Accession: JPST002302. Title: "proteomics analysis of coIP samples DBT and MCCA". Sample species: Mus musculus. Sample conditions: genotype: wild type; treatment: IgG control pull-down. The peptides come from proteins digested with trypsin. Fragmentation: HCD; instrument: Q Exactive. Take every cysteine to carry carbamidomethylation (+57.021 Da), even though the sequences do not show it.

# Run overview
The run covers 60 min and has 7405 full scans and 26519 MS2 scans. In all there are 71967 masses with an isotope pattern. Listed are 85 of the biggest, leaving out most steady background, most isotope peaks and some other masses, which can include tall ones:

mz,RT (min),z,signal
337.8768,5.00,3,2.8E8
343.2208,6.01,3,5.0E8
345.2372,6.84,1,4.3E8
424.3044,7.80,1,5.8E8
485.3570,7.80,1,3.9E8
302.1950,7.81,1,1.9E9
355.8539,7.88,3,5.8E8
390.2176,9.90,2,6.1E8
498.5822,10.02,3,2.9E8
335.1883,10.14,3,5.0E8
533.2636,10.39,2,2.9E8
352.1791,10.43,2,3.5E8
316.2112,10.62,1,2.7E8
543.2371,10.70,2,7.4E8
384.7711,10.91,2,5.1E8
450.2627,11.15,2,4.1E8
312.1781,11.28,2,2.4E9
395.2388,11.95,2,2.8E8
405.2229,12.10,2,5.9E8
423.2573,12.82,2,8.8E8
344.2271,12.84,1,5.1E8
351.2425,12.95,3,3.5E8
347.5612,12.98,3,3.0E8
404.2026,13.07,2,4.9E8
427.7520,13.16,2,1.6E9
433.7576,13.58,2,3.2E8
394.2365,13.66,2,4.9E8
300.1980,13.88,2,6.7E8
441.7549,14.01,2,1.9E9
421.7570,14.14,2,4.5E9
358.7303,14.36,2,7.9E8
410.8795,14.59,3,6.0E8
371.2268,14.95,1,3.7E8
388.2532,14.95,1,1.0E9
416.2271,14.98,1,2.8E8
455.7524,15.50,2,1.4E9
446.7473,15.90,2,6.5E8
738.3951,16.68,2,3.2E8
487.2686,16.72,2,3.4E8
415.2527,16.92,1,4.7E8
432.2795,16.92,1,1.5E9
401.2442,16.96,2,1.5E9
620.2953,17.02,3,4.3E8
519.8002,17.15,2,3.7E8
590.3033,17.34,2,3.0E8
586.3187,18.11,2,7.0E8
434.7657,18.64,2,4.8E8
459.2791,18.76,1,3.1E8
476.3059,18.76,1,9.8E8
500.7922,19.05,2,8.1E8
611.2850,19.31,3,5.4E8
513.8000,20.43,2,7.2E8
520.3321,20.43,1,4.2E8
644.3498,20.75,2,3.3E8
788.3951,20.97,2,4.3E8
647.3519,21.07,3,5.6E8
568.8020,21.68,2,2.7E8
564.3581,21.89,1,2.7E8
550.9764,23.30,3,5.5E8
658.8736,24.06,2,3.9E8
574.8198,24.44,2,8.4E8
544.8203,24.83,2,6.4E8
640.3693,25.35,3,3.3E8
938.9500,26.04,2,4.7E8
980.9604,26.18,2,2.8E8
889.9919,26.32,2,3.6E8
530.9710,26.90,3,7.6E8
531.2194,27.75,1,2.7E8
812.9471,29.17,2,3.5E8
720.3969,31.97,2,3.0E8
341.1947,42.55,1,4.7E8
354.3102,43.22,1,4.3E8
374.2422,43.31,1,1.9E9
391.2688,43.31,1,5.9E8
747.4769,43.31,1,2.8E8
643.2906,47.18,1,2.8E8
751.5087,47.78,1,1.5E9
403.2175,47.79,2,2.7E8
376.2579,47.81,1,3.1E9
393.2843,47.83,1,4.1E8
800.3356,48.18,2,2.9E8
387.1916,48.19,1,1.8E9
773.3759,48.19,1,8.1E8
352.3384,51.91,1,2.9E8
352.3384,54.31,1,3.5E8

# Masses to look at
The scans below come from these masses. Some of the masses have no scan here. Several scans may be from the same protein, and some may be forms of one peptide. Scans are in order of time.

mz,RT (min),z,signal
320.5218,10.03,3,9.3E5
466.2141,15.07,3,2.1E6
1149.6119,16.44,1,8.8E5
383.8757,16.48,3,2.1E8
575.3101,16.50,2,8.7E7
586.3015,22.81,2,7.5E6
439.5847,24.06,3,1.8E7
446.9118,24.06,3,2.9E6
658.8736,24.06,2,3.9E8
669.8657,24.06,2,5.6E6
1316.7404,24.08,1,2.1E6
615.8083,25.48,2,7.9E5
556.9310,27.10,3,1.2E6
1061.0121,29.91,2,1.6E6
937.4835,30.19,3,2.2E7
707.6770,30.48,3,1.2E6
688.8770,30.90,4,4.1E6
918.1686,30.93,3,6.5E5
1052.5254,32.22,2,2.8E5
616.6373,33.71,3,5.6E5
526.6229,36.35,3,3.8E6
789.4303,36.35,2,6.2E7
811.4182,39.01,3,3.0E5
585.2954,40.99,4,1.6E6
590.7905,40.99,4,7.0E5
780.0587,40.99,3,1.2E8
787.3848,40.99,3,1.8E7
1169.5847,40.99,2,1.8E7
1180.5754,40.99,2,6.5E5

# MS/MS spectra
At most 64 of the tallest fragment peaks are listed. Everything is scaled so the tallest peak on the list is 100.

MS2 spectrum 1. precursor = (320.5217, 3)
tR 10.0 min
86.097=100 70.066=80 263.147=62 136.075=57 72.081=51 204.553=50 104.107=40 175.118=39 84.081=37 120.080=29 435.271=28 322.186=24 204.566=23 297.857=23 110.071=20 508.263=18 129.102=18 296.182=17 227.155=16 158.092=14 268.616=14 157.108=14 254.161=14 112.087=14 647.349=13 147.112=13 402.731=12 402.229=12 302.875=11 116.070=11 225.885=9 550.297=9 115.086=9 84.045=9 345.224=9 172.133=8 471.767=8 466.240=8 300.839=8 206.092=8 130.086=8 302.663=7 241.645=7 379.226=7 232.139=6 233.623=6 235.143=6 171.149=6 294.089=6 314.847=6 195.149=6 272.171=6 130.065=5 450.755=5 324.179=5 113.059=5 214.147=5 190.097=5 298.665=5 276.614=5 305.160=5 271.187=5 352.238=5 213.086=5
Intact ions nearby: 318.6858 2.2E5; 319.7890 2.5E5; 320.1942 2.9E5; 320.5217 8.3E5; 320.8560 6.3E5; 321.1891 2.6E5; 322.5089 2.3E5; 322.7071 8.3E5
Putative peptide: RRPDLFR
Confidence: 0.99
Competing matches: n/a
Protein: Heterogeneous nuclear ribonucleoprotein D-like (Hnrnpdl, D3YTQ3)
Peak assignments:
86.097=100 [L/I immonium] 70.066=80 [P immonium] 263.147=62 [b(4) 2+] 136.075=57 [n/a] 72.081=51 [n/a] 204.553=50 [n/a] 104.107=40 [n/a] 175.118=39 [y(1)] 84.081=37 [n/a] 120.080=29 [F immonium] 435.271=28 [y(3)] 322.186=24 [y(2)] 204.566=23 [n/a] 297.857=23 [n/a] 110.071=20 [n/a] 508.263=18 [b(4)-NH3] 129.102=18 [n/a] 296.182=17 [b(2)-NH3] 227.155=16 [n/a] 158.092=14 [y(1)-NH3] 268.616=14 [n/a] 157.108=14 [b(2) 2+] 254.161=14 [int. RP] 112.087=14 [R-NH3 immonium] 647.349=13 [y(5)] 147.112=13 [n/a] 402.731=12 [y(6) 2+ isotope] 402.229=12 [y(6) 2+] 302.875=11 [n/a] 116.070=11 [n/a] 225.885=9 [n/a] 550.297=9 [y(4)] 115.086=9 [n/a] 84.045=9 [n/a] 345.224=9 [n/a] 172.133=8 [n/a] 471.767=8 [n/a] 466.240=8 [n/a] 300.839=8 [n/a] 206.092=8 [n/a] 130.086=8 [n/a] 302.663=7 [n/a] 241.645=7 [n/a] 379.226=7 [n/a] 232.139=6 [n/a] 233.623=6 [n/a] 235.143=6 [n/a] 171.149=6 [n/a] 294.089=6 [n/a] 314.847=6 [precursor-NH3 3+] 195.149=6 [n/a] 272.171=6 [n/a] 130.065=5 [n/a] 450.755=5 [n/a] 324.179=5 [y(5) 2+] 113.059=5 [n/a] 214.147=5 [n/a] 190.097=5 [n/a] 298.665=5 [n/a] 276.614=5 [n/a] 305.160=5 [y(2)-NH3] 271.187=5 [n/a] 352.238=5 [n/a] 213.086=5 [int. PD]

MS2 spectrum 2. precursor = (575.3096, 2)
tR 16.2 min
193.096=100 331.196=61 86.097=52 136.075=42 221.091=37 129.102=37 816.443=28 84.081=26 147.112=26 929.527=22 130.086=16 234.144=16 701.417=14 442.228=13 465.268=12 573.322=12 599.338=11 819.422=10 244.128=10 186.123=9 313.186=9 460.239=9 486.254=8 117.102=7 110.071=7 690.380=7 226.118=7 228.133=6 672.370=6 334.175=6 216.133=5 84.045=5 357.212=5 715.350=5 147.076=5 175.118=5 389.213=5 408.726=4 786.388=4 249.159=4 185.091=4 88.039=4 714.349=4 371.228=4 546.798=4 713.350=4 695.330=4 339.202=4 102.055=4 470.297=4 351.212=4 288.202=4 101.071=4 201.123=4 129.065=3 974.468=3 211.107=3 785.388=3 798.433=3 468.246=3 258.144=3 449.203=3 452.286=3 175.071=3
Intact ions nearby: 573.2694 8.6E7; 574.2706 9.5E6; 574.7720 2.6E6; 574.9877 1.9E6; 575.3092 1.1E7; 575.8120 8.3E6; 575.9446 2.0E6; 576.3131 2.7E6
Putative peptide: GYLDKLEPSK
Confidence: 0.99
Competing matches: n/a
Protein: ATP synthase F(1) complex subunit alpha, mitochondrial (Atp5f1a, Q03265)
Peak assignments:
193.096=100 [a(2)] 331.196=61 [y(3)] 86.097=52 [L/I immonium] 136.075=42 [Y immonium] 221.091=37 [b(2)] 129.102=37 [y(1)-H2O] 816.443=28 [y(7)] 84.081=26 [K-NH3 immonium] 147.112=26 [y(1)] 929.527=22 [y(8)] 130.086=16 [y(1)-NH3] 234.144=16 [y(2)] 701.417=14 [y(6)] 442.228=13 [y(4)-H2O] 465.268=12 [y(8) 2+] 573.322=12 [y(5)] 599.338=11 [n/a] 819.422=10 [b(7)] 244.128=10 [int. DK] 186.123=9 [n/a] 313.186=9 [y(3)-H2O] 460.239=9 [y(4)] 486.254=8 [int. DKLE] 117.102=7 [n/a] 110.071=7 [n/a] 690.380=7 [b(6)] 226.118=7 [n/a] 228.133=6 [n/a] 672.370=6 [b(6)-H2O] 334.175=6 [b(3)] 216.133=5 [y(2)-H2O] 84.045=5 [E-H2O immonium] 357.212=5 [int. LDK] 715.350=5 [n/a] 147.076=5 [n/a] 175.118=5 [n/a] 389.213=5 [n/a] 408.726=4 [y(7) 2+] 786.388=4 [n/a] 249.159=4 [n/a] 185.091=4 [int. PS] 88.039=4 [D immonium] 714.349=4 [n/a] 371.228=4 [int. KLE] 546.798=4 [y(9) 2+] 713.350=4 [n/a] 695.330=4 [n/a] 339.202=4 [n/a] 102.055=4 [E immonium] 470.297=4 [int. LDKL] 351.212=4 [y(6) 2+] 288.202=4 [n/a] 101.071=4 [n/a] 201.123=4 [n/a] 129.065=3 [n/a] 974.468=3 [n/a] 211.107=3 [n/a] 785.388=3 [n/a] 798.433=3 [y(7)-H2O] 468.246=3 [n/a] 258.144=3 [n/a] 449.203=3 [b(4)] 452.286=3 [n/a] 175.071=3 [n/a]

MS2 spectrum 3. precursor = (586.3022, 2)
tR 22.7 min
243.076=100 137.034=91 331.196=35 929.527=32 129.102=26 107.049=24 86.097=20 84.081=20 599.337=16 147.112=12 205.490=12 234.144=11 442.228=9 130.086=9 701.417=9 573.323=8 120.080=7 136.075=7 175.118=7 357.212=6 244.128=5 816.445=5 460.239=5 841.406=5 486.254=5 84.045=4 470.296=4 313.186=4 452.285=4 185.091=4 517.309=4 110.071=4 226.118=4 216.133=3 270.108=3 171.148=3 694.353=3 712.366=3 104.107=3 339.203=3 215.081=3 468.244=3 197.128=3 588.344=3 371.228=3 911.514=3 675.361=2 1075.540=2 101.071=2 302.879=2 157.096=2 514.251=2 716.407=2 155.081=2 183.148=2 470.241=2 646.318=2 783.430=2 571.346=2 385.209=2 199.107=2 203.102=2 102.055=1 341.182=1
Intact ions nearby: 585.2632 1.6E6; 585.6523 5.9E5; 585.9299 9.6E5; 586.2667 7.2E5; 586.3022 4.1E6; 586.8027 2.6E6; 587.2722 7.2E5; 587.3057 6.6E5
Putative peptide: not identified

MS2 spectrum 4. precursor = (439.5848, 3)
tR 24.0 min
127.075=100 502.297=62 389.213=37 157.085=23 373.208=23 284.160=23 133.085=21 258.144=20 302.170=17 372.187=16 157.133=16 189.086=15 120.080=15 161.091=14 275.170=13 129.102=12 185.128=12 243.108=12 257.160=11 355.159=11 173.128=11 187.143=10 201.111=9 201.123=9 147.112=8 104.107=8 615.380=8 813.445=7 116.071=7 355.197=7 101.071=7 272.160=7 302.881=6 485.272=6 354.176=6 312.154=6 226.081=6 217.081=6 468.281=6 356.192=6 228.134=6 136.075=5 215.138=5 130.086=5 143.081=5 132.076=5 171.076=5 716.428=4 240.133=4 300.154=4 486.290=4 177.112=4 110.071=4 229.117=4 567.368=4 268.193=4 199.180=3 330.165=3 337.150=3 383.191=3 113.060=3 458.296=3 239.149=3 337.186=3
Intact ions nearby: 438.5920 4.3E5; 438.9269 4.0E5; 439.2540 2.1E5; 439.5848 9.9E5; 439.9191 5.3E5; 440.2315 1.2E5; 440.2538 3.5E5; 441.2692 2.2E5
Putative peptide: TSIAIDTIINQK
Confidence: 0.99
Competing matches: n/a
Protein: ATP synthase F(1) complex subunit alpha, mitochondrial (Atp5f1a, Q03265)
Peak assignments:
127.075=100 [n/a] 502.297=62 [y(4)] 389.213=37 [y(3)] 157.085=23 [n/a] 373.208=23 [b(4)] 284.160=23 [b(3)-H2O] 133.085=21 [n/a] 258.144=20 [y(2)-NH3] 302.170=17 [b(3)] 372.187=16 [y(3)-NH3] 157.133=16 [int. IA-CO] 189.086=15 [b(2)] 120.080=15 [n/a] 161.091=14 [a(2)] 275.170=13 [y(2)] 129.102=12 [y(1)-H2O] 185.128=12 [int. IA] 243.108=12 [int. NQ] 257.160=11 [y(2)-H2O] 355.159=11 [n/a] 173.128=11 [int. SI-CO] 187.143=10 [int. TI-CO] 201.111=9 [n/a] 201.123=9 [int. SI] 147.112=8 [y(1)] 104.107=8 [n/a] 615.380=8 [y(5)] 813.445=7 [y(7)-H2O] 116.071=7 [n/a] 355.197=7 [b(4)-H2O] 101.071=7 [Q immonium] 272.160=7 [int. SIA] 302.881=6 [n/a] 485.272=6 [y(4)-NH3] 354.176=6 [n/a] 312.154=6 [int. IDT-H2O] 226.081=6 [n/a] 217.081=6 [int. DT] 468.281=6 [b(5)-H2O] 356.192=6 [int. INQ] 228.134=6 [int. IN] 136.075=5 [n/a] 215.138=5 [int. TI] 130.086=5 [y(1)-NH3] 143.081=5 [n/a] 132.076=5 [n/a] 171.076=5 [b(2)-H2O] 716.428=4 [y(6)] 240.133=4 [n/a] 300.154=4 [int. AID] 486.290=4 [b(5)] 177.112=4 [n/a] 110.071=4 [n/a] 229.117=4 [int. ID] 567.368=4 [n/a] 268.193=4 [n/a] 199.180=3 [n/a] 330.165=3 [int. IDT] 337.150=3 [n/a] 383.191=3 [n/a] 113.060=3 [n/a] 458.296=3 [a(5)] 239.149=3 [n/a] 337.186=3 [n/a]

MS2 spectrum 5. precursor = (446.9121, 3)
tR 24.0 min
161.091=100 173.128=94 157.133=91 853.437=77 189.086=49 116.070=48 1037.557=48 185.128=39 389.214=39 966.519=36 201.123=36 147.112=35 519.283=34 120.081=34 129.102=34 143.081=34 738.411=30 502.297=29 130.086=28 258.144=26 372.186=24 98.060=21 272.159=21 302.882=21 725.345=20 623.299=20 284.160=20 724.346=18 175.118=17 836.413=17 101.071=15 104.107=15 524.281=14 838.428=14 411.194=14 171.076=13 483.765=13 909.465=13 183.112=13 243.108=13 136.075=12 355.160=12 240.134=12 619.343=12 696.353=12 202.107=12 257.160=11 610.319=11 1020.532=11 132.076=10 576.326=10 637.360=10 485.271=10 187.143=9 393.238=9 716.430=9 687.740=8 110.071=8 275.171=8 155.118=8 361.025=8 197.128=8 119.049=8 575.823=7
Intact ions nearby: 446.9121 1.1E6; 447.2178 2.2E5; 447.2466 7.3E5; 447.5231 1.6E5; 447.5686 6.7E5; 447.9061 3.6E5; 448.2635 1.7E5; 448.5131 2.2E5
Relative to scan 4, this peptide measures about 21.98 Da heavier. Recurring here: scan 4's b(2), y(1), y(2), y(3), y(4) and y(6).
Putative peptide: TSIAIDTIINQK plus a sodium ion in place of a proton (+21.982 Da), site not determined
Confidence: 0.90
Competing matches: n/a
Protein: ATP synthase F(1) complex subunit alpha, mitochondrial (Atp5f1a, Q03265)
Peak assignments:
161.091=100 [a(2)] 173.128=94 [int. SI-CO] 157.133=91 [int. IA-CO] 853.437=77 [y(7)] 189.086=49 [b(2)] 116.070=48 [n/a] 1037.557=48 [y(9)] 185.128=39 [int. IA] 389.214=39 [y(3)] 966.519=36 [y(8)] 201.123=36 [int. SI] 147.112=35 [y(1)] 519.283=34 [y(9) 2+] 120.081=34 [n/a] 129.102=34 [y(1)-H2O] 143.081=34 [n/a] 738.411=30 [n/a] 502.297=29 [y(4)] 130.086=28 [y(1)-NH3] 258.144=26 [y(2)-NH3] 372.186=24 [y(3)-NH3] 98.060=21 [n/a] 272.159=21 [int. SIA] 302.882=21 [n/a] 725.345=20 [n/a] 623.299=20 [b(6)] 284.160=20 [b(3)-H2O] 724.346=18 [b(7)] 175.118=17 [n/a] 836.413=17 [y(7)-NH3] 101.071=15 [Q immonium] 104.107=15 [n/a] 524.281=14 [n/a] 838.428=14 [n/a] 411.194=14 [n/a] 171.076=13 [b(2)-H2O] 483.765=13 [y(8) 2+] 909.465=13 [n/a] 183.112=13 [int. SI-H2O] 243.108=13 [int. NQ] 136.075=12 [n/a] 355.160=12 [n/a] 240.134=12 [n/a] 619.343=12 [y(11) 2+] 696.353=12 [a(7)] 202.107=12 [n/a] 257.160=11 [y(2)-H2O] 610.319=11 [n/a] 1020.532=11 [y(9)-NH3] 132.076=10 [n/a] 576.326=10 [y(10) 2+ isotope] 637.360=10 [n/a] 485.271=10 [y(4)-NH3] 187.143=9 [n/a] 393.238=9 [n/a] 716.430=9 [y(6)] 687.740=8 [n/a] 110.071=8 [n/a] 275.171=8 [y(2)] 155.118=8 [n/a] 361.025=8 [n/a] 197.128=8 [n/a] 119.049=8 [n/a] 575.823=7 [y(10) 2+]

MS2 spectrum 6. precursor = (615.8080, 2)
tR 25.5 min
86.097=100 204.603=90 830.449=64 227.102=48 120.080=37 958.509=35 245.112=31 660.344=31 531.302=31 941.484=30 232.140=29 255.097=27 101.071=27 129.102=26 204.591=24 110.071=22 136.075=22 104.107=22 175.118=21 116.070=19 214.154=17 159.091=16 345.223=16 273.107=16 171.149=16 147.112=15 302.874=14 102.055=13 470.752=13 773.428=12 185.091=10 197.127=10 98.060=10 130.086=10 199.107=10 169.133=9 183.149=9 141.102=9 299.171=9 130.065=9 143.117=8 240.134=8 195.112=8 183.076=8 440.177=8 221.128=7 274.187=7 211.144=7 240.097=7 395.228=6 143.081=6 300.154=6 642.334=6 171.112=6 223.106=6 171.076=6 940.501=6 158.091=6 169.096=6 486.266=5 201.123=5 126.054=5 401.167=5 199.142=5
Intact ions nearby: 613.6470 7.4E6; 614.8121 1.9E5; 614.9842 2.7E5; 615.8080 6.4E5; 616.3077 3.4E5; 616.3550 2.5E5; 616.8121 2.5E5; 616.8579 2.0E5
Putative peptide: [Acetyl]-TEQGLEWIGR
Confidence: 0.80
Competing matches: n/a
Protein: Immunoglobulin heavy variable 14-2 (Ighv14-2, A0A075B5R7), if the peptide is right
Peak assignments:
86.097=100 [L/I immonium] 204.603=90 [n/a] 830.449=64 [y(7)] 227.102=48 [n/a] 120.080=37 [n/a] 958.509=35 [y(8)] 245.112=31 [a(2)] 660.344=31 [y(5)] 531.302=31 [y(4)] 941.484=30 [y(8)-NH3] 232.140=29 [y(2)] 255.097=27 [b(2)-H2O] 101.071=27 [Q immonium] 129.102=26 [n/a] 204.591=24 [n/a] 110.071=22 [n/a] 136.075=22 [n/a] 104.107=22 [n/a] 175.118=21 [y(1)] 116.070=19 [a(1)] 214.154=17 [n/a] 159.091=16 [W immonium] 345.223=16 [y(3)] 273.107=16 [b(2)] 171.149=16 [n/a] 147.112=15 [n/a] 302.874=14 [n/a] 102.055=13 [E immonium] 470.752=13 [y(8)-H2O 2+] 773.428=12 [y(6)] 185.091=10 [n/a] 197.127=10 [n/a] 98.060=10 [n/a] 130.086=10 [n/a] 199.107=10 [n/a] 169.133=9 [n/a] 183.149=9 [n/a] 141.102=9 [n/a] 299.171=9 [int. QGL] 130.065=9 [n/a] 143.117=8 [int. GL-CO] 240.134=8 [n/a] 195.112=8 [n/a] 183.076=8 [n/a] 440.177=8 [b(4)-H2O] 221.128=7 [n/a] 274.187=7 [n/a] 211.144=7 [n/a] 240.097=7 [n/a] 395.228=6 [n/a] 143.081=6 [n/a] 300.154=6 [int. GLE] 642.334=6 [y(5)-H2O] 171.112=6 [int. GL] 223.106=6 [n/a] 171.076=6 [n/a] 940.501=6 [y(8)-H2O] 158.091=6 [y(1)-NH3] 169.096=6 [n/a] 486.266=5 [n/a] 201.123=5 [n/a] 126.054=5 [n/a] 401.167=5 [b(3)] 199.142=5 [n/a]

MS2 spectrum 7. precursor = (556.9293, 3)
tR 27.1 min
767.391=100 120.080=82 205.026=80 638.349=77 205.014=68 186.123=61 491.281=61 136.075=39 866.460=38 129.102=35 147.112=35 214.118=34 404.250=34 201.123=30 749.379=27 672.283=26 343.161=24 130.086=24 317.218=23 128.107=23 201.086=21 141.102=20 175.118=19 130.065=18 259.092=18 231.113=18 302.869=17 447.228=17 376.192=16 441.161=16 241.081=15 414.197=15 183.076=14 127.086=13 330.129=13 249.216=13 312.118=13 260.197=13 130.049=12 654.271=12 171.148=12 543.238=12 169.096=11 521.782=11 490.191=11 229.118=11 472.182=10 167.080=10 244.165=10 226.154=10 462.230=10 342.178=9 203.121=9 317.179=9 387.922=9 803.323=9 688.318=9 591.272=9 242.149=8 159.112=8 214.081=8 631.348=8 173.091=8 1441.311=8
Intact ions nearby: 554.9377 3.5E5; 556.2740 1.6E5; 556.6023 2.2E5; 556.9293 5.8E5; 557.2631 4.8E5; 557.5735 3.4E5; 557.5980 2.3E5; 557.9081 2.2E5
Putative peptide: NVQ[Deamidated]AEEMVEFSSGLK
Confidence: 0.80
Competing matches: N[Deamidated]VQAEEMVEFSSGLK (prob. 0.15)
Protein: ATP synthase F(1) complex subunit alpha, mitochondrial (Atp5f1a, Q03265)
Peak assignments (first sequence):
767.391=100 [y(7)] 120.080=82 [F immonium] 205.026=80 [n/a] 638.349=77 [y(6)] 205.014=68 [n/a] 186.123=61 [a(2)] 491.281=61 [y(5)] 136.075=39 [n/a] 866.460=38 [y(8)] 129.102=35 [y(1)-H2O] 147.112=35 [y(1)] 214.118=34 [b(2)] 404.250=34 [y(4)] 201.123=30 [int. VQ[Deamidated]-CO] 749.379=27 [y(7)-H2O] 672.283=26 [b(6)] 343.161=24 [b(3)] 130.086=24 [y(1)-NH3] 317.218=23 [y(3)] 128.107=23 [n/a] 201.086=21 [int. Q[Deamidated]A] 141.102=20 [n/a] 175.118=19 [n/a] 130.065=18 [n/a] 259.092=18 [int. EE] 231.113=18 [n/a] 302.869=17 [n/a] 447.228=17 [n/a] 376.192=16 [n/a] 441.161=16 [n/a] 241.081=15 [int. EE-H2O] 414.197=15 [b(4)] 183.076=14 [n/a] 127.086=13 [n/a] 330.129=13 [int. Q[Deamidated]AE] 249.216=13 [n/a] 312.118=13 [int. Q[Deamidated]AE-H2O] 260.197=13 [y(2)] 130.049=12 [n/a] 654.271=12 [b(6)-H2O] 171.148=12 [n/a] 543.238=12 [b(5)] 169.096=11 [n/a] 521.782=11 [n/a] 490.191=11 [n/a] 229.118=11 [int. VQ[Deamidated]] 472.182=10 [n/a] 167.080=10 [n/a] 244.165=10 [n/a] 226.154=10 [n/a] 462.230=10 [n/a] 342.178=9 [n/a] 203.121=9 [n/a] 317.179=9 [n/a] 387.922=9 [n/a] 803.323=9 [b(7)] 688.318=9 [n/a] 591.272=9 [n/a] 242.149=8 [n/a] 159.112=8 [y(3) 2+] 214.081=8 [n/a] 631.348=8 [n/a] 173.091=8 [int. Q[Deamidated]A-CO] 1441.311=8 [n/a]

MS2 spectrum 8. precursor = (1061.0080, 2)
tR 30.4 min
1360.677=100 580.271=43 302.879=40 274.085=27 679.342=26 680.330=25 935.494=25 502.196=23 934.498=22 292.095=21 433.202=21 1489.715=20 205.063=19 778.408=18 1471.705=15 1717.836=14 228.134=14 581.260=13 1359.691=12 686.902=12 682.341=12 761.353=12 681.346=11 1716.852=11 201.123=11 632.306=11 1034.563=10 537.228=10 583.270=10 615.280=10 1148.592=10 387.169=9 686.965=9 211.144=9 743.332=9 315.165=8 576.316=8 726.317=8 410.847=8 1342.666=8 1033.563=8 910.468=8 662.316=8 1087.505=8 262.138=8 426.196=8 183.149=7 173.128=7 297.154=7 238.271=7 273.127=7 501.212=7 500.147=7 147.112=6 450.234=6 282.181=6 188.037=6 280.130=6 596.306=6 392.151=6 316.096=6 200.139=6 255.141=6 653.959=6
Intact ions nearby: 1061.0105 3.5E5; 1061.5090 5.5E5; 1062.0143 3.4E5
Putative peptide: GM[Oxidation]SLNLEPDN[Deamidated]VGVVVFGNDK
Confidence: 0.98
Competing matches: n/a
Protein: ATP synthase F(1) complex subunit alpha, mitochondrial (Atp5f1a, Q03265)
Peak assignments:
1360.677=100 [y(13)] 580.271=43 [y(5)] 302.879=40 [n/a] 274.085=27 [b(3)-H2O] 679.342=26 [y(6)] 680.330=25 [n/a] 935.494=25 [y(9) isotope] 502.196=23 [b(5)-NH3] 934.498=22 [y(9)] 292.095=21 [b(3)] 433.202=21 [y(4)] 1489.715=20 [y(14)] 205.063=19 [b(2)] 778.408=18 [y(7)] 1471.705=15 [y(14)-H2O] 1717.836=14 [n/a] 228.134=14 [int. LN] 581.260=13 [n/a] 1359.691=12 [n/a] 686.902=12 [n/a] 682.341=12 [n/a] 761.353=12 [b(7)] 681.346=11 [n/a] 1716.852=11 [y(16)] 201.123=11 [int. SL] 632.306=11 [b(6)] 1034.563=10 [y(10) isotope] 537.228=10 [n/a] 583.270=10 [int. PDN[Deamidated]VGV] 615.280=10 [b(6)-NH3] 1148.592=10 [y(11)] 387.169=9 [b(4)-H2O] 686.965=9 [n/a] 211.144=9 [n/a] 743.332=9 [b(7)-H2O] 315.165=8 [int. SLN] 576.316=8 [n/a] 726.317=8 [n/a] 410.847=8 [n/a] 1342.666=8 [y(13)-H2O] 1033.563=8 [y(10)] 910.468=8 [n/a] 662.316=8 [y(6)-NH3] 1087.505=8 [n/a] 262.138=8 [y(2)] 426.196=8 [n/a] 183.149=7 [n/a] 173.128=7 [int. SL-CO] 297.154=7 [int. SLN-H2O] 238.271=7 [n/a] 273.127=7 [n/a] 501.212=7 [b(5)-H2O] 500.147=7 [n/a] 147.112=6 [y(1)] 450.234=6 [n/a] 282.181=6 [n/a] 188.037=6 [n/a] 280.130=6 [n/a] 596.306=6 [n/a] 392.151=6 [n/a] 316.096=6 [n/a] 200.139=6 [int. LN-CO] 255.141=6 [n/a] 653.959=6 [n/a]

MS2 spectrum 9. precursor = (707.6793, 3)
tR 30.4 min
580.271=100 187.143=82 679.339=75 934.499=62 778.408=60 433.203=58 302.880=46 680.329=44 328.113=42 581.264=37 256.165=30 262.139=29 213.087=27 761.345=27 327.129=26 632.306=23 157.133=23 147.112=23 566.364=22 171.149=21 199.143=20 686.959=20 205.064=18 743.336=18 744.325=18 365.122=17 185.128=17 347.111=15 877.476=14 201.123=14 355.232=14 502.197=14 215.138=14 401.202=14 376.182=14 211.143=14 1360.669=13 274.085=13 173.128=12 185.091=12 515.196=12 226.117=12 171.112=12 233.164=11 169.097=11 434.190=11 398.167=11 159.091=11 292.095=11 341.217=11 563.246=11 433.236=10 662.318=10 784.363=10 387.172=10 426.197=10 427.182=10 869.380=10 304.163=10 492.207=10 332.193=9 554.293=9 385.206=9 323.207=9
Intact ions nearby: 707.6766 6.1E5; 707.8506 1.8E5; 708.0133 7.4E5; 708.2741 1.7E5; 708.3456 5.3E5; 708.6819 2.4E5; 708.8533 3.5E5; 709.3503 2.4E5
Same neutral mass as scan 8, at another charge and at about the same time. The peaks in common include that scan's y(1), y(2), y(4), y(5), y(6), y(7), y(9) and y(13).
Putative peptide: GM[Oxidation]SLNLEPDN[Deamidated]VGVVVFGNDK
Confidence: 0.80
Competing matches: GM[Oxidation]SLNLEPDNVGVVVFGNDK isolated at M+1 (prob. 0.15)
Protein: ATP synthase F(1) complex subunit alpha, mitochondrial (Atp5f1a, Q03265)
Peak assignments (first sequence):
580.271=100 [y(5)] 187.143=82 [n/a] 679.339=75 [y(6)] 934.499=62 [y(9)] 778.408=60 [y(7)] 433.203=58 [y(4)] 302.880=46 [n/a] 680.329=44 [n/a] 328.113=42 [int. PDN[Deamidated]] 581.264=37 [n/a] 256.165=30 [int. VGV] 262.139=29 [y(2)] 213.087=27 [int. PD] 761.345=27 [b(7)] 327.129=26 [n/a] 632.306=23 [b(6)] 157.133=23 [n/a] 147.112=23 [y(1)] 566.364=22 [n/a] 171.149=21 [int. VV-CO] 199.143=20 [int. VV] 686.959=20 [n/a] 205.064=18 [b(2)] 743.336=18 [b(7)-H2O] 744.325=18 [b(7)-NH3] 365.122=17 [n/a] 185.128=17 [n/a] 347.111=15 [n/a] 877.476=14 [y(8)] 201.123=14 [int. SL] 355.232=14 [int. VGVV] 502.197=14 [b(5)-NH3] 215.138=14 [n/a] 401.202=14 [n/a] 376.182=14 [y(3)] 211.143=14 [n/a] 1360.669=13 [y(13)] 274.085=13 [b(3)-H2O] 173.128=12 [int. SL-CO] 185.091=12 [int. PD-CO] 515.196=12 [n/a] 226.117=12 [n/a] 171.112=12 [n/a] 233.164=11 [n/a] 169.097=11 [n/a] 434.190=11 [n/a] 398.167=11 [n/a] 159.091=11 [n/a] 292.095=11 [b(3)] 341.217=11 [int. LNL] 563.246=11 [y(5)-NH3] 433.236=10 [n/a] 662.318=10 [y(6)-NH3] 784.363=10 [n/a] 387.172=10 [b(4)-H2O] 426.197=10 [n/a] 427.182=10 [int. PDN[Deamidated]V] 869.380=10 [n/a] 304.163=10 [int. VFG] 492.207=10 [n/a] 332.193=9 [n/a] 554.293=9 [n/a] 385.206=9 [n/a] 323.207=9 [n/a]

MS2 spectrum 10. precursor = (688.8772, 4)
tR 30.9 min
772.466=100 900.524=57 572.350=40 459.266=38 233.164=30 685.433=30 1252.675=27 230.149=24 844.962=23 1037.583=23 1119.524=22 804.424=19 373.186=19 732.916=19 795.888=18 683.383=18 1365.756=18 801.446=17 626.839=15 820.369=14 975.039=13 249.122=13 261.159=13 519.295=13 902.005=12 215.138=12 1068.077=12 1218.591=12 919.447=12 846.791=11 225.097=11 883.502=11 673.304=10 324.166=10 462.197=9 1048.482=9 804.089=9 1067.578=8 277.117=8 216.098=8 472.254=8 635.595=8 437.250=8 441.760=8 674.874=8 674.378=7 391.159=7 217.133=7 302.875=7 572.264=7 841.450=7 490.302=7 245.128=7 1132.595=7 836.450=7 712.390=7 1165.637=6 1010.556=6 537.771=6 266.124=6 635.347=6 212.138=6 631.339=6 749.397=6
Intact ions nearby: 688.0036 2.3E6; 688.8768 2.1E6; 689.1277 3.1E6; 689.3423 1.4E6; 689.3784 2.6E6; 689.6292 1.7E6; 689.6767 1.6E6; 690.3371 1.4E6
Putative peptide: ITKFENAFLSHVISQHQSLLGNIR
Confidence: 0.99
Competing matches: n/a
Protein: ATP synthase F(1) complex subunit alpha, mitochondrial (Atp5f1a, Q03265)
Peak assignments:
772.466=100 [y(7)] 900.524=57 [y(8)] 572.350=40 [y(5)] 459.266=38 [y(4)] 233.164=30 [int. FL-CO] 685.433=30 [y(6)] 1252.675=27 [y(11)] 230.149=24 [int. TK] 844.962=23 [y(15) 2+] 1037.583=23 [y(9)] 1119.524=22 [n/a] 804.424=19 [b(7)] 373.186=19 [n/a] 732.916=19 [y(13) 2+] 795.888=18 [n/a] 683.383=18 [y(12) 2+] 1365.756=18 [y(12)] 801.446=17 [y(14) 2+] 626.839=15 [y(11) 2+] 820.369=14 [n/a] 975.039=13 [y(17) 2+] 249.122=13 [int. FE-CO] 261.159=13 [int. FL] 519.295=13 [y(9) 2+] 902.005=12 [n/a] 215.138=12 [b(2)] 1068.077=12 [y(19) 2+ isotope] 1218.591=12 [n/a] 919.447=12 [n/a] 846.791=11 [y(22) 3+] 225.097=11 [int. SH] 883.502=11 [y(8)-NH3] 673.304=10 [n/a] 324.166=10 [int. SHV] 462.197=9 [int. FENA] 1048.482=9 [n/a] 804.089=9 [y(21) 3+] 1067.578=8 [y(19) 2+] 277.117=8 [int. FE] 216.098=8 [int. SQ] 472.254=8 [n/a] 635.595=8 [y(22) 4+ isotope] 437.250=8 [int. LSHV] 441.760=8 [y(8)-H2O 2+] 674.874=8 [y(12)-NH3 2+] 674.378=7 [y(12)-H2O 2+] 391.159=7 [int. FEN] 217.133=7 [n/a] 302.875=7 [n/a] 572.264=7 [n/a] 841.450=7 [n/a] 490.302=7 [b(4)] 245.128=7 [n/a] 1132.595=7 [n/a] 836.450=7 [y(15)-NH3 2+] 712.390=7 [n/a] 1165.637=6 [y(10)] 1010.556=6 [y(18) 2+] 537.771=6 [n/a] 266.124=6 [int. QH] 635.347=6 [y(22) 4+] 212.138=6 [int. TK-H2O] 631.339=6 [n/a] 749.397=6 [n/a]

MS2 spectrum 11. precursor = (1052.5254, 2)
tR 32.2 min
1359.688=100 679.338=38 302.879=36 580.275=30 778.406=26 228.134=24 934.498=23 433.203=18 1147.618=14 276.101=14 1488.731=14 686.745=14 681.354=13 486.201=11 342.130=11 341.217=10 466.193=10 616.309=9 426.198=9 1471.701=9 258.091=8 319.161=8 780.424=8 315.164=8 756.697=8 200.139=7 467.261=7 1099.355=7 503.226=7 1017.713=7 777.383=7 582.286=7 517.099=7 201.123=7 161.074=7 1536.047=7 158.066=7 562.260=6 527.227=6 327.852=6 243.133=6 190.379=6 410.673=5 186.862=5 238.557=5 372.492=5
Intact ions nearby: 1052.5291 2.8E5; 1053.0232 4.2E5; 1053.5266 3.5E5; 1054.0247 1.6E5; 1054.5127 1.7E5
Relative to scan 8, the neutral mass is about 16.97 Da lighter. The peaks in common include that scan's y(4), y(5), y(6), y(7) and y(9).
Putative peptide: GMSLNLEPDNVGVVVFGNDK
Confidence: 0.99
Competing matches: n/a
Protein: ATP synthase F(1) complex subunit alpha, mitochondrial (Atp5f1a, Q03265)
Peak assignments:
1359.688=100 [y(13)] 679.338=38 [y(6)] 302.879=36 [n/a] 580.275=30 [y(5)] 778.406=26 [y(7)] 228.134=24 [int. LN] 934.498=23 [y(9)] 433.203=18 [y(4)] 1147.618=14 [y(11)] 276.101=14 [b(3)] 1488.731=14 [y(14)] 686.745=14 [n/a] 681.354=13 [n/a] 486.201=11 [b(5)-NH3] 342.130=11 [int. EPD] 341.217=10 [int. LNL] 466.193=10 [n/a] 616.309=9 [b(6)] 426.198=9 [int. PDNV] 1471.701=9 [y(14)-NH3] 258.091=8 [b(3)-H2O] 319.161=8 [n/a] 780.424=8 [n/a] 315.164=8 [int. SLN] 756.697=8 [n/a] 200.139=7 [int. LN-CO] 467.261=7 [n/a] 1099.355=7 [n/a] 503.226=7 [b(5)] 1017.713=7 [n/a] 777.383=7 [n/a] 582.286=7 [int. PDNVGV] 517.099=7 [n/a] 201.123=7 [int. SL] 161.074=7 [a(2)] 1536.047=7 [n/a] 158.066=7 [n/a] 562.260=6 [y(5)-H2O] 527.227=6 [n/a] 327.852=6 [n/a] 243.133=6 [int. LE] 190.379=6 [n/a] 410.673=5 [n/a] 186.862=5 [n/a] 238.557=5 [n/a] 372.492=5 [n/a]

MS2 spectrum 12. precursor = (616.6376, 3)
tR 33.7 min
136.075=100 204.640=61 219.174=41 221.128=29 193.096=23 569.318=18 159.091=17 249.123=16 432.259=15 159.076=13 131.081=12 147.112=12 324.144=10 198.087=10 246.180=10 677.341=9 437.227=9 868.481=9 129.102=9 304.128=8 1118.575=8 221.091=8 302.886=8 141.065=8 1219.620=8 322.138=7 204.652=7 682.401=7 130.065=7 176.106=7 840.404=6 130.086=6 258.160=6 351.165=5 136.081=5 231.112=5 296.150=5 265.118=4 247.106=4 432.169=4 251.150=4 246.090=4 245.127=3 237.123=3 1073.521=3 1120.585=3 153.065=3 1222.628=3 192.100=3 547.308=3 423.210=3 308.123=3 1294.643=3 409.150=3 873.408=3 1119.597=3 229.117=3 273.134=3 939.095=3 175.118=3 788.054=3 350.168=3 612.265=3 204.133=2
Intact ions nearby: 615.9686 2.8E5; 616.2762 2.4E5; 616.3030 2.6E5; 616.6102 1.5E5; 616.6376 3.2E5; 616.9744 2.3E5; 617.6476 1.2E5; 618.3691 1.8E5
Putative peptide: ASGYTFTDHWIHWVK
Confidence: 0.85
Competing matches: n/a
Peak assignments:
136.075=100 [Y immonium] 204.640=61 [n/a] 219.174=41 [n/a] 221.128=29 [n/a] 193.096=23 [n/a] 569.318=18 [y(4)] 159.091=17 [W immonium] 249.123=16 [n/a] 432.259=15 [y(3)] 159.076=13 [b(2)] 131.081=12 [a(2)] 147.112=12 [y(1)] 324.144=10 [n/a] 198.087=10 [b(3)-H2O] 246.180=10 [y(2)] 677.341=9 [n/a] 437.227=9 [int. HWI] 868.481=9 [y(6)] 129.102=9 [y(1)-H2O] 304.128=8 [int. GYT-H2O] 1118.575=8 [n/a] 221.091=8 [n/a] 302.886=8 [n/a] 141.065=8 [b(2)-H2O] 1219.620=8 [n/a] 322.138=7 [int. GYT] 204.652=7 [n/a] 682.401=7 [y(5)] 130.065=7 [n/a] 176.106=7 [n/a] 840.404=6 [n/a] 130.086=6 [y(1)-NH3] 258.160=6 [n/a] 351.165=5 [n/a] 136.081=5 [n/a] 231.112=5 [n/a] 296.150=5 [n/a] 265.118=4 [n/a] 247.106=4 [n/a] 432.169=4 [n/a] 251.150=4 [n/a] 246.090=4 [n/a] 245.127=3 [n/a] 237.123=3 [n/a] 1073.521=3 [n/a] 1120.585=3 [n/a] 153.065=3 [n/a] 1222.628=3 [n/a] 192.100=3 [n/a] 547.308=3 [n/a] 423.210=3 [int. HWV] 308.123=3 [int. SGY] 1294.643=3 [n/a] 409.150=3 [n/a] 873.408=3 [n/a] 1119.597=3 [n/a] 229.117=3 [n/a] 273.134=3 [n/a] 939.095=3 [n/a] 175.118=3 [n/a] 788.054=3 [n/a] 350.168=3 [int. TFT] 612.265=3 [n/a] 204.133=2 [n/a]

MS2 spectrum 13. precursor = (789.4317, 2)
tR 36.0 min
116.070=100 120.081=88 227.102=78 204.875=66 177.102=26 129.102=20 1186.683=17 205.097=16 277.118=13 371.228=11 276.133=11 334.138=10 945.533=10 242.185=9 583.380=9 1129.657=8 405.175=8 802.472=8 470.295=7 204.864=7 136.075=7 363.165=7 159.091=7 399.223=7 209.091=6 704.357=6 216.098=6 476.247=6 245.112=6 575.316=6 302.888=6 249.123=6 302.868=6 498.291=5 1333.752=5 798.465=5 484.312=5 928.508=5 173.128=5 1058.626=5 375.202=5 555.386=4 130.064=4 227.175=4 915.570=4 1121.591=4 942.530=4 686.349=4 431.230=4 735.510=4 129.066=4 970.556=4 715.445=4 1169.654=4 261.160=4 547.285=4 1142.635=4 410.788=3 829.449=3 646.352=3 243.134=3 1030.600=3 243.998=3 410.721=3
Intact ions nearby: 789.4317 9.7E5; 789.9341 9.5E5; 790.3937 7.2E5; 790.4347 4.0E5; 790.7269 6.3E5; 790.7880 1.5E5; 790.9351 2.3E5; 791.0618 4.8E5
Putative peptide: LKEIVTNFLAGFEP
Confidence: 0.99
Competing matches: n/a
Protein: ATP synthase F(1) complex subunit alpha, mitochondrial (Atp5f1a, Q03265)
Peak assignments:
116.070=100 [y(1)] 120.081=88 [F immonium] 227.102=78 [y(2)-H2O] 204.875=66 [n/a] 177.102=26 [int. GF-CO] 129.102=20 [n/a] 1186.683=17 [b(11)] 205.097=16 [int. GF] 277.118=13 [int. FE] 371.228=11 [b(3)] 276.133=11 [int. AGF] 334.138=10 [int. GFE] 945.533=10 [b(8)] 242.185=9 [b(2)] 583.380=9 [b(5)] 1129.657=8 [b(10)] 405.175=8 [int. AGFE] 802.472=8 [n/a] 470.295=7 [int. KEIV] 204.864=7 [n/a] 136.075=7 [n/a] 363.165=7 [int. TNF] 159.091=7 [n/a] 399.223=7 [n/a] 209.091=6 [n/a] 704.357=6 [n/a] 216.098=6 [int. TN] 476.247=6 [int. TNFL] 245.112=6 [y(2)] 575.316=6 [n/a] 302.888=6 [n/a] 249.123=6 [int. FE-CO] 302.868=6 [n/a] 498.291=5 [n/a] 1333.752=5 [b(12)] 798.465=5 [b(7)] 484.312=5 [b(4)] 928.508=5 [b(8)-NH3] 173.128=5 [n/a] 1058.626=5 [b(9)] 375.202=5 [int. NFL] 555.386=4 [a(5)] 130.064=4 [n/a] 227.175=4 [n/a] 915.570=4 [n/a] 1121.591=4 [n/a] 942.530=4 [n/a] 686.349=4 [n/a] 431.230=4 [n/a] 735.510=4 [n/a] 129.066=4 [int. AG] 970.556=4 [n/a] 715.445=4 [n/a] 1169.654=4 [b(11)-NH3] 261.160=4 [int. FL] 547.285=4 [n/a] 1142.635=4 [n/a] 410.788=3 [n/a] 829.449=3 [n/a] 646.352=3 [n/a] 243.134=3 [int. EI] 1030.600=3 [n/a] 243.998=3 [n/a] 410.721=3 [n/a]

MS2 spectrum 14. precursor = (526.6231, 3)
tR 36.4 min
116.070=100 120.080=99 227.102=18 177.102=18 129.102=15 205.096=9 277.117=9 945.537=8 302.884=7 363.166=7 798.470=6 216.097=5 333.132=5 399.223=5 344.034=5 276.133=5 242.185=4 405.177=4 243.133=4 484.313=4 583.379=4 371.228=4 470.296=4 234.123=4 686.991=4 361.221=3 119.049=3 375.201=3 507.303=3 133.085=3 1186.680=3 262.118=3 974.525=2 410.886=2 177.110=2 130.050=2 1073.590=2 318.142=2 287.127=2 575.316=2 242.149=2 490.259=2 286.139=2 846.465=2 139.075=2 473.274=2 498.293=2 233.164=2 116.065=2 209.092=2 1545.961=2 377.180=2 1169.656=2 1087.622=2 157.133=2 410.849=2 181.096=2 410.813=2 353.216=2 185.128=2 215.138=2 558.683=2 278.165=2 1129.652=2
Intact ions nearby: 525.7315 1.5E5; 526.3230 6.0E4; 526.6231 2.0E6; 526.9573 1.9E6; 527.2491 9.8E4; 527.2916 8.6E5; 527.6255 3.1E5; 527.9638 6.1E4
The same neutral mass as scan 13, in a different charge state and at about the same time. The peaks in common include that scan's b(3), b(4), b(5), b(7), b(8), b(10), b(11) and y(1).
Putative peptide: LKEIVTNFLAGFEP
Confidence: 0.99
Competing matches: n/a
Protein: ATP synthase F(1) complex subunit alpha, mitochondrial (Atp5f1a, Q03265)
Peak assignments:
116.070=100 [y(1)] 120.080=99 [F immonium] 227.102=18 [y(2)-H2O] 177.102=18 [int. GF-CO] 129.102=15 [n/a] 205.096=9 [int. GF] 277.117=9 [int. FE] 945.537=8 [b(8)] 302.884=7 [n/a] 363.166=7 [int. TNF] 798.470=6 [b(7)] 216.097=5 [int. TN] 333.132=5 [n/a] 399.223=5 [n/a] 344.034=5 [n/a] 276.133=5 [int. AGF] 242.185=4 [b(2)] 405.177=4 [int. AGFE] 243.133=4 [int. EI] 484.313=4 [b(4)] 583.379=4 [b(5)] 371.228=4 [b(3)] 470.296=4 [int. KEIV] 234.123=4 [int. NF-CO] 686.991=4 [n/a] 361.221=3 [n/a] 119.049=3 [n/a] 375.201=3 [int. NFL] 507.303=3 [n/a] 133.085=3 [n/a] 1186.680=3 [b(11)] 262.118=3 [int. NF] 974.525=2 [n/a] 410.886=2 [n/a] 177.110=2 [b(3)-H2O 2+] 130.050=2 [n/a] 1073.590=2 [n/a] 318.142=2 [n/a] 287.127=2 [n/a] 575.316=2 [n/a] 242.149=2 [int. LAG] 490.259=2 [n/a] 286.139=2 [n/a] 846.465=2 [n/a] 139.075=2 [n/a] 473.274=2 [b(8) 2+] 498.293=2 [n/a] 233.164=2 [n/a] 116.065=2 [n/a] 209.092=2 [n/a] 1545.961=2 [n/a] 377.180=2 [n/a] 1169.656=2 [b(11)-NH3] 1087.622=2 [n/a] 157.133=2 [int. LA-CO] 410.849=2 [n/a] 181.096=2 [n/a] 410.813=2 [n/a] 353.216=2 [b(3)-H2O] 185.128=2 [int. LA] 215.138=2 [int. EI-CO] 558.683=2 [n/a] 278.165=2 [n/a] 1129.652=2 [b(10)]

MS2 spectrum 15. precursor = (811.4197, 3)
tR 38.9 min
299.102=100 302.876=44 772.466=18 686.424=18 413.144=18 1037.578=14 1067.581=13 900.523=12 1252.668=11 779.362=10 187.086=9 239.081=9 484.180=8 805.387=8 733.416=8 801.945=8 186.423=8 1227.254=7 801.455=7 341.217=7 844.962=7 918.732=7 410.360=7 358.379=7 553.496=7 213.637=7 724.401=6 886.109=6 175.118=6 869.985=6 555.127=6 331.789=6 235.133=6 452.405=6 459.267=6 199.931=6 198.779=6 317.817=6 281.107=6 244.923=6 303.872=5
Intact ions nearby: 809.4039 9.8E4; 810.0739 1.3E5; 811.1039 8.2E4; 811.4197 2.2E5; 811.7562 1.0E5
Compared with scan 10, this peptide measures about 320.24 Da lighter. The peaks in common include that scan's y(4), y(7), y(8), y(9), y(11), y(14) 2+, y(15) 2+ and y(19) 2+. Moved by the same mass: that scan's b(7) to 484.18 (b(4) here).
Putative peptide: FENAFLSHVISQHQSLLGNIR, carrying a sodium ion in place of a proton (+21.982 Da) at an undetermined site
Confidence: 0.90
Competing matches: n/a
Protein: ATP synthase F(1) complex subunit alpha, mitochondrial (Atp5f1a, Q03265)
Peak assignments:
299.102=100 [b(2)] 302.876=44 [n/a] 772.466=18 [y(7)] 686.424=18 [n/a] 413.144=18 [b(3)] 1037.578=14 [y(9)] 1067.581=13 [y(19) 2+] 900.523=12 [y(8)] 1252.668=11 [y(11)] 779.362=10 [n/a] 187.086=9 [n/a] 239.081=9 [n/a] 484.180=8 [b(4)] 805.387=8 [n/a] 733.416=8 [n/a] 801.945=8 [n/a] 186.423=8 [n/a] 1227.254=7 [n/a] 801.455=7 [y(14) 2+] 341.217=7 [n/a] 844.962=7 [y(15) 2+] 918.732=7 [n/a] 410.360=7 [n/a] 358.379=7 [n/a] 553.496=7 [n/a] 213.637=7 [n/a] 724.401=6 [y(13)-NH3 2+] 886.109=6 [n/a] 175.118=6 [y(1)] 869.985=6 [n/a] 555.127=6 [n/a] 331.789=6 [n/a] 235.133=6 [n/a] 452.405=6 [n/a] 459.267=6 [y(4)] 199.931=6 [n/a] 198.779=6 [n/a] 317.817=6 [n/a] 281.107=6 [n/a] 244.923=6 [n/a] 303.872=5 [n/a]

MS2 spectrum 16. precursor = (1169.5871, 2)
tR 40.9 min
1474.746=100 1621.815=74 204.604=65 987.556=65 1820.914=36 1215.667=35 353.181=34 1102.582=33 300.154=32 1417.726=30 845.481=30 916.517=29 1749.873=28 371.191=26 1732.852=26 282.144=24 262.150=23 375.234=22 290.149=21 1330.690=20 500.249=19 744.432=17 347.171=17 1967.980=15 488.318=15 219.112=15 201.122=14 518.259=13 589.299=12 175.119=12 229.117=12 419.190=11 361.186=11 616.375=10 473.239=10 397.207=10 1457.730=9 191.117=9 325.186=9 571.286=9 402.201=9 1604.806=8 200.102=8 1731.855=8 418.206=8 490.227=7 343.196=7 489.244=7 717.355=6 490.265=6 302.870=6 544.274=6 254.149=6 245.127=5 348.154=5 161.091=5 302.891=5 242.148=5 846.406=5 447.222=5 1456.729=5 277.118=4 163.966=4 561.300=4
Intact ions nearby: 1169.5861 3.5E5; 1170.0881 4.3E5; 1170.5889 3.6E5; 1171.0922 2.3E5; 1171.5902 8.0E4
Putative peptide: EVAAFAQFGSDLDAATQQLLSR
Confidence: 0.99
Competing matches: n/a
Protein: ATP synthase F(1) complex subunit alpha, mitochondrial (Atp5f1a, Q03265)
Peak assignments:
1474.746=100 [y(14)] 1621.815=74 [y(15)] 204.604=65 [n/a] 987.556=65 [y(9)] 1820.914=36 [y(17)] 1215.667=35 [y(11)] 353.181=34 [b(4)-H2O] 1102.582=33 [y(10)] 300.154=32 [b(3)] 1417.726=30 [y(13)] 845.481=30 [y(7)] 916.517=29 [y(8)] 1749.873=28 [y(16)] 371.191=26 [b(4)] 1732.852=26 [y(16)-NH3] 282.144=24 [b(3)-H2O] 262.150=23 [y(2)] 375.234=22 [y(3)] 290.149=21 [int. AAF] 1330.690=20 [y(12)] 500.249=19 [b(5)-H2O] 744.432=17 [y(6)] 347.171=17 [int. FAQ] 1967.980=15 [y(18)] 488.318=15 [y(4)] 219.112=15 [int. AF] 201.122=14 [a(2)] 518.259=13 [b(5)] 589.299=12 [b(6)] 175.119=12 [y(1)] 229.117=12 [b(2)] 419.190=11 [n/a] 361.186=11 [int. AAFA] 616.375=10 [y(5)] 473.239=10 [n/a] 397.207=10 [n/a] 1457.730=9 [y(14)-NH3] 191.117=9 [int. AF-CO] 325.186=9 [n/a] 571.286=9 [b(6)-H2O] 402.201=9 [n/a] 1604.806=8 [n/a] 200.102=8 [int. AQ] 1731.855=8 [y(16)-H2O] 418.206=8 [int. AFAQ] 490.227=7 [n/a] 343.196=7 [a(4)] 489.244=7 [n/a] 717.355=6 [b(7)] 490.265=6 [a(5)] 302.870=6 [n/a] 544.274=6 [n/a] 254.149=6 [n/a] 245.127=5 [y(2)-NH3] 348.154=5 [n/a] 161.091=5 [n/a] 302.891=5 [n/a] 242.148=5 [int. QL] 846.406=5 [b(8)-H2O] 447.222=5 [n/a] 1456.729=5 [y(14)-H2O] 277.118=4 [n/a] 163.966=4 [n/a] 561.300=4 [a(6)]

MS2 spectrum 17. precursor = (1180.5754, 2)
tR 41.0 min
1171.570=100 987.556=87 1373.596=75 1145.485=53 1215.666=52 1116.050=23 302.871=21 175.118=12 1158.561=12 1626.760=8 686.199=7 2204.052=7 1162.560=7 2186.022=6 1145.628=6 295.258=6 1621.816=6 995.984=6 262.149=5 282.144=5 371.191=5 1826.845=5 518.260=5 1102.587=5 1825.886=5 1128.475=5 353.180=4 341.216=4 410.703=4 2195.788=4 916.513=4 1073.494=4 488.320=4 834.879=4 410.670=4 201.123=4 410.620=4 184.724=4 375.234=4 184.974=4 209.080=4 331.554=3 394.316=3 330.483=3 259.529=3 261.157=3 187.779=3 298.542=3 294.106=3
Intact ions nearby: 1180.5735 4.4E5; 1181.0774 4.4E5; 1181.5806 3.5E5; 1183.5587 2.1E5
Compared with scan 16, the neutral mass is about 21.98 Da heavier. Shared peaks include scan 16's y(1), y(2), y(3), y(4), y(8), y(9), y(10) and y(11).
Putative peptide: EVAAFAQFGSDLDAATQQLLSR plus a sodium ion in place of a proton (+21.982 Da), site not determined
Confidence: 0.90
Competing matches: n/a
Protein: ATP synthase F(1) complex subunit alpha, mitochondrial (Atp5f1a, Q03265)
Peak assignments:
1171.570=100 [precursor-H2O 2+] 987.556=87 [y(9)] 1373.596=75 [b(13)] 1145.485=53 [b(11)] 1215.666=52 [y(11)] 1116.050=23 [y(21) 2+] 302.871=21 [n/a] 175.118=12 [y(1)] 1158.561=12 [n/a] 1626.760=8 [y(15)-NH3] 686.199=7 [n/a] 2204.052=7 [n/a] 1162.560=7 [n/a] 2186.022=6 [b(21)] 1145.628=6 [n/a] 295.258=6 [n/a] 1621.816=6 [n/a] 995.984=6 [n/a] 262.149=5 [y(2)] 282.144=5 [b(3)-H2O] 371.191=5 [b(4)] 1826.845=5 [n/a] 518.260=5 [b(5)] 1102.587=5 [y(10)] 1825.886=5 [y(17)-NH3] 1128.475=5 [n/a] 353.180=4 [b(4)-H2O] 341.216=4 [n/a] 410.703=4 [n/a] 2195.788=4 [n/a] 916.513=4 [y(8)] 1073.494=4 [n/a] 488.320=4 [y(4)] 834.879=4 [n/a] 410.670=4 [n/a] 201.123=4 [a(2)] 410.620=4 [n/a] 184.724=4 [n/a] 375.234=4 [y(3)] 184.974=4 [n/a] 209.080=4 [n/a] 331.554=3 [n/a] 394.316=3 [n/a] 330.483=3 [n/a] 259.529=3 [n/a] 261.157=3 [n/a] 187.779=3 [n/a] 298.542=3 [n/a] 294.106=3 [n/a]

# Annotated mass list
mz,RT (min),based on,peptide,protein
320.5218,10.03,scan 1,RRPDLFR,Hnrnpdl
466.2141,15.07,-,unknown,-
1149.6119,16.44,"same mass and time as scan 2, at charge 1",GYLDKLEPSK,Atp5f1a
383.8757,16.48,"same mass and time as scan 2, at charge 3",GYLDKLEPSK,Atp5f1a
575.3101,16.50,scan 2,GYLDKLEPSK,Atp5f1a
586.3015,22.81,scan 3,unknown,-
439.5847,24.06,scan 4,TSIAIDTIINQK,Atp5f1a
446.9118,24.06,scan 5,TSIAIDTIINQK with a sodium ion in place of a proton (+21.982 Da); the site is not settled,Atp5f1a
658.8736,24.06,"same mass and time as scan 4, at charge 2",TSIAIDTIINQK,Atp5f1a
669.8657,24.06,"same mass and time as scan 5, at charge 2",TSIAIDTIINQK with a sodium ion in place of a proton (+21.982 Da); the site is not settled,Atp5f1a
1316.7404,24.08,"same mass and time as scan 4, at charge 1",TSIAIDTIINQK,Atp5f1a
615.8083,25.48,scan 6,[Acetyl]-TEQGLEWIGR (uncertain),"Ighv14-2, if the peptide is right"
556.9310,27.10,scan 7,NVQ[Deamidated]AEEMVEFSSGLK (site uncertain),Atp5f1a
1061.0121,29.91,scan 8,GM[Oxidation]SLNLEPDN[Deamidated]VGVVVFGNDK,Atp5f1a
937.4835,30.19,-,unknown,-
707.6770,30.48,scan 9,GM[Oxidation]SLNLEPDN[Deamidated]VGVVVFGNDK (uncertain),Atp5f1a
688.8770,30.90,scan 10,ITKFENAFLSHVISQHQSLLGNIR,Atp5f1a
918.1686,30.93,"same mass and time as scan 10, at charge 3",ITKFENAFLSHVISQHQSLLGNIR,Atp5f1a
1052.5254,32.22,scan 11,GMSLNLEPDNVGVVVFGNDK,Atp5f1a
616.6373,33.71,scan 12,ASGYTFTDHWIHWVK,-
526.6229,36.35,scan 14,LKEIVTNFLAGFEP,Atp5f1a
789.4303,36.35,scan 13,LKEIVTNFLAGFEP,Atp5f1a
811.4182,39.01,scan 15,"FENAFLSHVISQHQSLLGNIR, carrying a sodium ion in place of a proton (+21.982 Da) at an undetermined site",Atp5f1a
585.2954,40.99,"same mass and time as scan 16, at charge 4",EVAAFAQFGSDLDAATQQLLSR,Atp5f1a
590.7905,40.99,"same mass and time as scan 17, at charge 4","EVAAFAQFGSDLDAATQQLLSR plus a sodium ion in place of a proton (+21.982 Da), site not determined",Atp5f1a
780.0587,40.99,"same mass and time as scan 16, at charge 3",EVAAFAQFGSDLDAATQQLLSR,Atp5f1a
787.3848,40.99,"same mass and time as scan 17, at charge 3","EVAAFAQFGSDLDAATQQLLSR and a sodium ion in place of a proton (+21.982 Da), position not fixed by the fragments",Atp5f1a
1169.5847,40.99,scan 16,EVAAFAQFGSDLDAATQQLLSR,Atp5f1a
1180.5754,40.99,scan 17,EVAAFAQFGSDLDAATQQLLSR + a sodium ion in place of a proton (+21.982 Da) (site open),Atp5f1a

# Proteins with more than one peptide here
- Scans 2, 4, 5, 7, 8, 9, 10, 11, 13, 14, 15, 16 and 17: 8 peptides of ATP synthase F(1) complex subunit alpha, mitochondrial (Atp5f1a, Q03265). These scans cover residues 89-123, 219-230, 442-463, 494-527 and 540-553 of its 553 residues.